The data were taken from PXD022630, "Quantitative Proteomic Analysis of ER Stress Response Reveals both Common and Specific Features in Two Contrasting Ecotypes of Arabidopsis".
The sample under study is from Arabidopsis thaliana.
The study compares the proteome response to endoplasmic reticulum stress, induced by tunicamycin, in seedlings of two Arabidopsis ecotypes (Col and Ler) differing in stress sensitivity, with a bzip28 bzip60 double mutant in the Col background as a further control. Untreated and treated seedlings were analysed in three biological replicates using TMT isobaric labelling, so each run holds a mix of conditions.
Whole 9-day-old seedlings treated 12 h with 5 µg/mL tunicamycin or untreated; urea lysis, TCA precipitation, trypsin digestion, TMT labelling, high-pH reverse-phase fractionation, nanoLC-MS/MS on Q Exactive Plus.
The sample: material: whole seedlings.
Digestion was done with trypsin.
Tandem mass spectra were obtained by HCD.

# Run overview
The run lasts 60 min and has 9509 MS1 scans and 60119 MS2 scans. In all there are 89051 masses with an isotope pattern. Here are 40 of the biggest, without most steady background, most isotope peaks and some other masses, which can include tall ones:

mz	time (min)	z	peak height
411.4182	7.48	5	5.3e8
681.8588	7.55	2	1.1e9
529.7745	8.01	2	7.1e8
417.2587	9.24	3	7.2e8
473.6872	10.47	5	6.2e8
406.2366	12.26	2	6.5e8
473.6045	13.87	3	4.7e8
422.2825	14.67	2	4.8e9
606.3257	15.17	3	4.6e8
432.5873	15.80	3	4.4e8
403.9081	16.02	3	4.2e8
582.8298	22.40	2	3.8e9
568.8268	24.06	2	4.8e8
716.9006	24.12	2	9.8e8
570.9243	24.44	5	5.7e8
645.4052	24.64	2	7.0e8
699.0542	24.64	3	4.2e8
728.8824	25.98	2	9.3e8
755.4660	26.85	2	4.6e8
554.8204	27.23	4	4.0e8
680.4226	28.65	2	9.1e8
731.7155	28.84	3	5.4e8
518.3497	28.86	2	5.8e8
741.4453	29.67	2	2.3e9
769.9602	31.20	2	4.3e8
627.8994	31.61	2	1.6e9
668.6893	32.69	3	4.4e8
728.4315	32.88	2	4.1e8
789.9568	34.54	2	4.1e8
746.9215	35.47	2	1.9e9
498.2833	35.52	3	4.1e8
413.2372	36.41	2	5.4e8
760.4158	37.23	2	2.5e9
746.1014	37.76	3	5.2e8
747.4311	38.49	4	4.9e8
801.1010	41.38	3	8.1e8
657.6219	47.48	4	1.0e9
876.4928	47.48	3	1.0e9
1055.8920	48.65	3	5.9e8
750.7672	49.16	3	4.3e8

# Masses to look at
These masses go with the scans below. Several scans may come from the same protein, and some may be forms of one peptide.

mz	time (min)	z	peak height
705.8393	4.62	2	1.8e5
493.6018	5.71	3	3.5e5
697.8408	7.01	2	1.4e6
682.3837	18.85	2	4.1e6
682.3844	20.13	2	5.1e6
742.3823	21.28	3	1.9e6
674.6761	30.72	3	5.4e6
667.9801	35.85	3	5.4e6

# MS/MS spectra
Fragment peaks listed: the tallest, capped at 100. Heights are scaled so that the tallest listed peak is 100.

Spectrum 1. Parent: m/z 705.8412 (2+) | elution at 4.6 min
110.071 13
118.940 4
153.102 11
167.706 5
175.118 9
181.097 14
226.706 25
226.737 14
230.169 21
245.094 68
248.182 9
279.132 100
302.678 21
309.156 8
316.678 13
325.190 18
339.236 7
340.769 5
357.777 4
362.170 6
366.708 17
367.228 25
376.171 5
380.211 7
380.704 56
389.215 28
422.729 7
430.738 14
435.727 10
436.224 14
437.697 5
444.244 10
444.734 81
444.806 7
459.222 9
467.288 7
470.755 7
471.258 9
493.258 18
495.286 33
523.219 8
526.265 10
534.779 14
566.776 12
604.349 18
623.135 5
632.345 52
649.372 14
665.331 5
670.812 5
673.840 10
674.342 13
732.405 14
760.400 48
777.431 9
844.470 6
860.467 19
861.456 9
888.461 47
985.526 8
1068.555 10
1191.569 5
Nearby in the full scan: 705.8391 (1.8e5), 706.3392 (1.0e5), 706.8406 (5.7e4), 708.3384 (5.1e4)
Proposed peptide: (tmt)-HQHQQPM(ox)PY [0.99]
Protein: Polyadenylate-binding protein 4 (PAB4, O22173)
Interpreted peaks: 110.071 is immonium H | 230.169 is tag ion | 245.094 is internal PM(ox) | 279.132 is y2 | 339.236 is a1 | 362.170 is y3-CH4SO | 367.228 is b1 | 380.704 is b4^2 | 435.727 is b5-H2O^2 | 436.224 is b5-NH3^2 | 444.734 is b5^2 | 459.222 is y4-CH4SO | 467.288 is a2 | 493.258 is b6^2 | 495.286 is b2 | 523.219 is y4 | 566.776 is b7^2 | 604.349 is a3 | 632.345 is b3 | 673.840 is precursor-CH4SO^2 | 674.342 is precursor-CH4SO^2 13C | 732.405 is a4 | 760.400 is b4 | 860.467 is a5 | 861.456 is a5 13C | 888.461 is b5 | 1068.555 is b7-CH4SO

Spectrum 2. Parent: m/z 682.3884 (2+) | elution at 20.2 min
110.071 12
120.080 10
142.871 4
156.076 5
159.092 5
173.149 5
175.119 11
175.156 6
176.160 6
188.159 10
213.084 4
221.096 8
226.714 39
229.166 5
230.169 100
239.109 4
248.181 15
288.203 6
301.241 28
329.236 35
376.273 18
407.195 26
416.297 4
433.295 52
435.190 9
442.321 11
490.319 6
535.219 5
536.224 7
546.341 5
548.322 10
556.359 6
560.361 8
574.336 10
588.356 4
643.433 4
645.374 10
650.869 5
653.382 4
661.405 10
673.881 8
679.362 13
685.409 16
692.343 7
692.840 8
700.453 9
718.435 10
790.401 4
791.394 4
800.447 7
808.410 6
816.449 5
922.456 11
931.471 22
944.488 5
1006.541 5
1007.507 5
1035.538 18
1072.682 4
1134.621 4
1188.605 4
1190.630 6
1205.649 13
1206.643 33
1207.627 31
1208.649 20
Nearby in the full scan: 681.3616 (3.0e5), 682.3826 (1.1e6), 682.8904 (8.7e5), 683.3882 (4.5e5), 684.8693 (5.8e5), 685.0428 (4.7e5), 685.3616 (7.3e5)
Proposed peptide: (tmt)-VLNEMN(deam)GK(tmt) [0.90]
Protein: Polyadenylate-binding protein 4 (PAB4, O22173)
Interpreted peaks: 230.169 is tag ion | 301.241 is a1 | 329.236 is b1 | 376.273 is y1 | 433.295 is y2 | 442.321 is b2 | 548.322 is y3 | 556.359 is b3 | 673.881 is precursor-NH3^2 | 679.362 is y4 | 685.409 is b4 | 790.401 is y5-H2O | 791.394 is y5-NH3 | 808.410 is y5 | 816.449 is b5 | 922.456 is y6 | 931.471 is b6 | 1035.538 is y7

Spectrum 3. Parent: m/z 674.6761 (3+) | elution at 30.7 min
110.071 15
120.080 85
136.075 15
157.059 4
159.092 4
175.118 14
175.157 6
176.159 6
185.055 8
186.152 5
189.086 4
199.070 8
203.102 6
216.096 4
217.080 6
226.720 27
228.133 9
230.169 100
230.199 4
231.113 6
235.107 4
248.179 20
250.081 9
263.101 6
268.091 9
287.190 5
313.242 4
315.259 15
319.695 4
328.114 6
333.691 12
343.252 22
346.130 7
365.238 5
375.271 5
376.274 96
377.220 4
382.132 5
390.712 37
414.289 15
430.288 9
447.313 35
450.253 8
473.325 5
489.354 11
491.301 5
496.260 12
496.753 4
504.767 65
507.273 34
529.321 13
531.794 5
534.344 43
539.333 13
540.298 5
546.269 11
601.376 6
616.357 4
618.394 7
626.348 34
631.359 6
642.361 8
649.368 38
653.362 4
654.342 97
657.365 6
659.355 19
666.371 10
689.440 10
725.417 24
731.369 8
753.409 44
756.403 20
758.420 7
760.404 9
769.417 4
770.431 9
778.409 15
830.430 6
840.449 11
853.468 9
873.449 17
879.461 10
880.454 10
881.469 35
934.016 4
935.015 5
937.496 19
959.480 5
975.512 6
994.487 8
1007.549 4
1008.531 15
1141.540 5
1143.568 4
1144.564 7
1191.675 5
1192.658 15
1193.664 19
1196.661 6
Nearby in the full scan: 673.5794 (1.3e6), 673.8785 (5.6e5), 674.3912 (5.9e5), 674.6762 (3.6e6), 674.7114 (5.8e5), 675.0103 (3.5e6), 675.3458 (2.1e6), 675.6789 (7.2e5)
Proposed peptide: (tmt)-GYGFVQFDTEDSAK(tmt) [0.99]
Protein: Polyadenylate-binding protein 4 (PAB4, O22173)
Interpreted peaks: 120.080 is immonium F | 136.075 is immonium Y | 230.169 is tag ion | 287.190 is b1 | 376.274 is y1 | 430.288 is y2-NH3 | 447.313 is y2 | 450.253 is b2 | 507.273 is b3 | 534.344 is y3 | 626.348 is a4 | 631.359 is y4-H2O | 649.368 is y4 | 654.342 is b4 | 725.417 is a5 | 753.409 is b5 | 760.404 is y5-H2O | 778.409 is y5 | 853.468 is a6 | 879.461 is y6 | 880.454 is y6 13C | 881.469 is b6 | 994.487 is y7 | 1141.540 is y8 | 1143.568 is b8

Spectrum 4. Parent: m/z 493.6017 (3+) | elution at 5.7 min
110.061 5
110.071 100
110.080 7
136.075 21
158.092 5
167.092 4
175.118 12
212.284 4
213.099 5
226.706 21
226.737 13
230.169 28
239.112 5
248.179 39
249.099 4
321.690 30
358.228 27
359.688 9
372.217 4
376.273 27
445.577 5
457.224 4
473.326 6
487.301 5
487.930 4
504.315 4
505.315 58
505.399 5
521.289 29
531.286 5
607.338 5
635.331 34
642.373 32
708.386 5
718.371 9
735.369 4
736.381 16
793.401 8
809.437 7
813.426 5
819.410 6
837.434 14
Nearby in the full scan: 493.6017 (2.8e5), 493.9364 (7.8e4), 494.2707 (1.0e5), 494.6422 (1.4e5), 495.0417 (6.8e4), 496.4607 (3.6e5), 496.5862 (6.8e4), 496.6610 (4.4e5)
Proposed peptide: (tmt)-GAYNTTHEK(tmt) [0.99]
Protein: Reticulon-like protein B13 (RTNLB13, O64837)
Interpreted peaks: 110.071 is immonium H | 136.075 is immonium Y | 230.169 is tag ion | 239.112 is internal TH | 321.690 is y3^2 | 358.228 is b2 | 372.217 is y4^2 | 376.273 is y1 | 487.301 is y2-H2O | 487.930 is precursor-NH3^3 | 505.315 is y2 | 521.289 is b3 | 607.338 is a4 | 635.331 is b4 | 642.373 is y3 | 708.386 is a5 | 718.371 is b5-H2O | 736.381 is b5 | 819.410 is b6-H2O

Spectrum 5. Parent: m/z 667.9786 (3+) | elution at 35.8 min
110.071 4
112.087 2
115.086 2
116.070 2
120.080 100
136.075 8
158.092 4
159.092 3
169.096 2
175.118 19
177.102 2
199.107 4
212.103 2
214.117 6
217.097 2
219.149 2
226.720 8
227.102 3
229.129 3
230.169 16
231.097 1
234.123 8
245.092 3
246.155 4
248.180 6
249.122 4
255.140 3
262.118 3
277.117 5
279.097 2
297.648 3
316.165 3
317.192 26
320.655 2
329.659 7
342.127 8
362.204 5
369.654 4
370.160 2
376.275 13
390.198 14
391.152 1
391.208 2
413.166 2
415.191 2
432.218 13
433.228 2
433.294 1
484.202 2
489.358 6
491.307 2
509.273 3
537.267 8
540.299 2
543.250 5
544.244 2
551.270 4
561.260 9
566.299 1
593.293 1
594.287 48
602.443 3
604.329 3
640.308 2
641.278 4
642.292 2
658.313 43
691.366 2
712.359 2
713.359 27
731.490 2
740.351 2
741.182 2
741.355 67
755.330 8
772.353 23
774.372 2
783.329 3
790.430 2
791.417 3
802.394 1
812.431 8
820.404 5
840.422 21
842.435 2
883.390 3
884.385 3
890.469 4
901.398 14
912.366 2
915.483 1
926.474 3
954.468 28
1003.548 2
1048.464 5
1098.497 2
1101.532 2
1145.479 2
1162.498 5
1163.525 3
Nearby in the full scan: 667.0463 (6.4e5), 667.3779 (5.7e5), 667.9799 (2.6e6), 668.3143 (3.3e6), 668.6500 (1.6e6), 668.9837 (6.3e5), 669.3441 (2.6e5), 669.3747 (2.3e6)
Proposed peptide: (tmt)-C(cam)FGFVNFENPEDAAR [0.99]
Protein: Polyadenylate-binding protein 4 (PAB4, O22173)
Interpreted peaks: 112.087 is immonium R-NH3 | 120.080 is immonium F | 158.092 is y1-NH3 | 175.118 is y1 | 199.107 is internal PE-CO | 212.103 is internal NP | 214.117 is internal VN | 227.102 is internal PE | 229.129 is y2-NH3 | 230.169 is tag ion | 234.123 is internal NF-CO | 246.155 is y2 | 249.122 is internal FE-CO | 262.118 is internal NF | 277.117 is internal FE | 317.192 is y3 | 320.655 is y6-H2O^2 | 329.659 is y6^2 | 342.127 is internal PED | 362.204 is a1 | 390.198 is b1 | 391.208 is b1 13C | 413.166 is internal PEDA | 415.191 is y4-NH3 | 432.218 is y4 | 433.228 is y4 13C | 484.202 is internal PEDAA | 509.273 is a2 | 537.267 is b2 | 543.250 is y5-H2O | 544.244 is y5-H2O 13C | 561.260 is y5 | 594.287 is b3 | 640.308 is y6-H2O | 658.313 is y6 | 713.359 is a4 | 741.355 is b4 | 755.330 is y7-NH3 | 772.353 is y7 | 812.431 is a5 | 840.422 is b5 | 883.390 is y8-H2O | 901.398 is y8 | 926.474 is a6 | 954.468 is b6 | 1048.464 is y9 | 1101.532 is b7 | 1145.479 is y10-NH3 | 1162.498 is y10

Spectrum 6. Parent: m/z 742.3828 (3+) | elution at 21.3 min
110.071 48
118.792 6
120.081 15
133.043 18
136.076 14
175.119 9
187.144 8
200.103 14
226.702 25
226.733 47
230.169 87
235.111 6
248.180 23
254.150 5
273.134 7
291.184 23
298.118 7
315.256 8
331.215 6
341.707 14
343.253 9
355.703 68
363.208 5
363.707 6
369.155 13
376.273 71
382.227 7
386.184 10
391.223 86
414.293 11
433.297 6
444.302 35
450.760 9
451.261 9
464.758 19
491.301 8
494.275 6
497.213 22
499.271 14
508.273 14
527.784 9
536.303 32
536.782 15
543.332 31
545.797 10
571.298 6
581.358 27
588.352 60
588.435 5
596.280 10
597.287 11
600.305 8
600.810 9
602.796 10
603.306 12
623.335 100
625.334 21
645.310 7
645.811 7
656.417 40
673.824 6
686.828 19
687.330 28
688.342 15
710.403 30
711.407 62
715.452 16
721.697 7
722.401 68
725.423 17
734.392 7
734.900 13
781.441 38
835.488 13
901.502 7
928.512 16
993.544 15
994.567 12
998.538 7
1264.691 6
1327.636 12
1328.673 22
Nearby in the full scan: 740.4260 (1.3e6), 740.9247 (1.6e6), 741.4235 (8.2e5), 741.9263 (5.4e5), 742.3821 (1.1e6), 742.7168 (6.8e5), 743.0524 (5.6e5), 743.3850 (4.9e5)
Proposed peptide: (tmt)-TLHEAFSGC(cam)GTIVSC(cam)K(tmt) [0.99]
Protein: Polyadenylate-binding protein 4 (PAB4, O22173)
Interpreted peaks: 110.071 is immonium H | 120.081 is immonium F | 133.043 is immonium C(cam) | 230.169 is tag ion | 235.111 is internal FS | 291.184 is b3^2 | 331.215 is b1 | 355.703 is b4^2 | 376.273 is y1 | 391.223 is b5^2 | 444.302 is b2 | 464.758 is b6^2 | 499.271 is b7-H2O^2 | 508.273 is b7^2 | 527.784 is b8-H2O^2 | 536.303 is y2 | 536.782 is b8^2 | 581.358 is b3 | 597.287 is y9-NH3^2 | 623.335 is y3 | 645.310 is b10^2 | 645.811 is b10^2 13C | 686.828 is b11-H2O^2 | 687.330 is b11-H2O^2 13C | 710.403 is b4 | 722.401 is y4 | 781.441 is b5 | 835.488 is y5 | 928.512 is b6 | 993.544 is y7

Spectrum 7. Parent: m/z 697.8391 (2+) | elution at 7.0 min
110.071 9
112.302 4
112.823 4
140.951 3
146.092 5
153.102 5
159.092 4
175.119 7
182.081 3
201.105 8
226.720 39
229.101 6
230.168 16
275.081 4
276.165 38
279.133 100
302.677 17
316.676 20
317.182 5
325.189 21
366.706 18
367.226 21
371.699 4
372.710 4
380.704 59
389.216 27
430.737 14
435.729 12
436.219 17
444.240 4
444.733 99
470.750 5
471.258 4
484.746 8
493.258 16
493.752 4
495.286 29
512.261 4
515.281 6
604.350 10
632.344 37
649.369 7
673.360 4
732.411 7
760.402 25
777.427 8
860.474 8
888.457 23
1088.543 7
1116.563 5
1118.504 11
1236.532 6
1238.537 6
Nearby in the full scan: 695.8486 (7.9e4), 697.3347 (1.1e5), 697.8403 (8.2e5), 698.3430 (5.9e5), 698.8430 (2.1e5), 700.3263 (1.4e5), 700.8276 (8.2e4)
Compared with scan 1, this peptide measures about 16.00 Da lighter. The peaks in common include scan 1's b2, b3, b4, b4^2, b5, b5^2, b6^2 and y2.
Proposed peptide: (tmt)-HQHQQPMPY [0.99]
Protein: Polyadenylate-binding protein 4 (PAB4, O22173)
Interpreted peaks: 110.071 is immonium H | 182.081 is y1 | 201.105 is internal PM-CO | 229.101 is internal PM | 230.168 is tag ion | 279.133 is y2 | 367.226 is b1 | 371.699 is b4-H2O^2 | 380.704 is b4^2 | 435.729 is b5-H2O^2 | 436.219 is b5-NH3^2 | 444.733 is b5^2 | 484.746 is b6-NH3^2 | 493.258 is b6^2 | 493.752 is b6^2 13C | 495.286 is b2 | 604.350 is a3 | 632.344 is b3 | 732.411 is a4 | 760.402 is b4 | 860.474 is a5 | 888.457 is b5

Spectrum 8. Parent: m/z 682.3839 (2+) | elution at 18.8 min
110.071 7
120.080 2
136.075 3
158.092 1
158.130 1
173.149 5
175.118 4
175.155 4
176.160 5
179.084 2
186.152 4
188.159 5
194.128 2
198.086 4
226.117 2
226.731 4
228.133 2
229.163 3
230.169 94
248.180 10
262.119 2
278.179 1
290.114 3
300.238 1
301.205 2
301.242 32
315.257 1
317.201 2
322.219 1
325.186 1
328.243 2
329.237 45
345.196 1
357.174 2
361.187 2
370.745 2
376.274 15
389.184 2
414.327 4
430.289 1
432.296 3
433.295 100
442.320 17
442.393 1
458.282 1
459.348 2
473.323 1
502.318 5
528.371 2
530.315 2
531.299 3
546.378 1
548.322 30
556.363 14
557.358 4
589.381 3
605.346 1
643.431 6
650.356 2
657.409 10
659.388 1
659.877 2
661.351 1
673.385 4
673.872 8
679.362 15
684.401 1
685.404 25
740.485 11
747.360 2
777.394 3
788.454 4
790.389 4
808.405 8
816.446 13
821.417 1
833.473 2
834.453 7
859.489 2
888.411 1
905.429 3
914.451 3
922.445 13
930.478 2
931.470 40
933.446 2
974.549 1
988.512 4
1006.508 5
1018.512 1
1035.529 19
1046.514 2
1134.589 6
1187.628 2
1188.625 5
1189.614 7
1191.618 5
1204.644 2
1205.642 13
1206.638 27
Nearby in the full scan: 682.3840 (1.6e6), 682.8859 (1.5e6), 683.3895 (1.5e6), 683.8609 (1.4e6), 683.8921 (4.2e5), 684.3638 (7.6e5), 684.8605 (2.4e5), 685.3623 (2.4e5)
Same precursor as scan 2. The peaks in common include scan 2's b6, y1, y2, y3, y4, y5, y6 and y7.
Proposed peptide: (tmt)-VLNEMN(deam)GK(tmt) [0.99]
Protein: Polyadenylate-binding protein 4 (PAB4, O22173)
Interpreted peaks: 228.133 is internal LN | 230.169 is tag ion | 301.242 is a1 | 329.237 is b1 | 357.174 is internal LNE | 376.274 is y1 | 414.327 is a2 | 433.295 is y2 | 442.320 is b2 | 528.371 is a3 | 530.315 is y3-H2O | 531.299 is y3-NH3 | 548.322 is y3 | 556.363 is b3 | 557.358 is b3 13C | 657.409 is a4 | 661.351 is y4-H2O | 673.385 is precursor-H2O^2 | 673.872 is precursor-NH3^2 | 679.362 is y4 | 685.404 is b4 | 788.454 is a5 | 790.389 is y5-H2O | 808.405 is y5 | 816.446 is b5 | 914.451 is b6-NH3 | 922.445 is y6 | 931.470 is b6 | 1018.512 is y7-NH3 | 1035.529 is y7

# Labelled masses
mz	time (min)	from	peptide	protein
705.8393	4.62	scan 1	(tmt)-HQHQQPM(ox)PY	PAB4
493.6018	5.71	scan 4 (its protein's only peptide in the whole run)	(tmt)-GAYNTTHEK(tmt)	RTNLB13 (rests on one peptide)
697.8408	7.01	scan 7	(tmt)-HQHQQPMPY	PAB4
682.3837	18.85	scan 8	(tmt)-VLNEMN(deam)GK(tmt)	PAB4
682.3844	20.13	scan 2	(tmt)-VLNEMN(deam)GK(tmt)	PAB4
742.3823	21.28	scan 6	(tmt)-TLHEAFSGC(cam)GTIVSC(cam)K(tmt)	PAB4
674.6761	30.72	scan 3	(tmt)-GYGFVQFDTEDSAK(tmt)	PAB4
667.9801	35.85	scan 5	(tmt)-C(cam)FGFVNFENPEDAAR	PAB4

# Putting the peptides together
- Scans 1, 2, 3, 5, 6, 7 and 8: 5 peptides of Polyadenylate-binding protein 4 (PAB4, O22173). These scans cover residues 149-164, 175-188, 266-280, 384-391 and 503-511 of its 662 residues.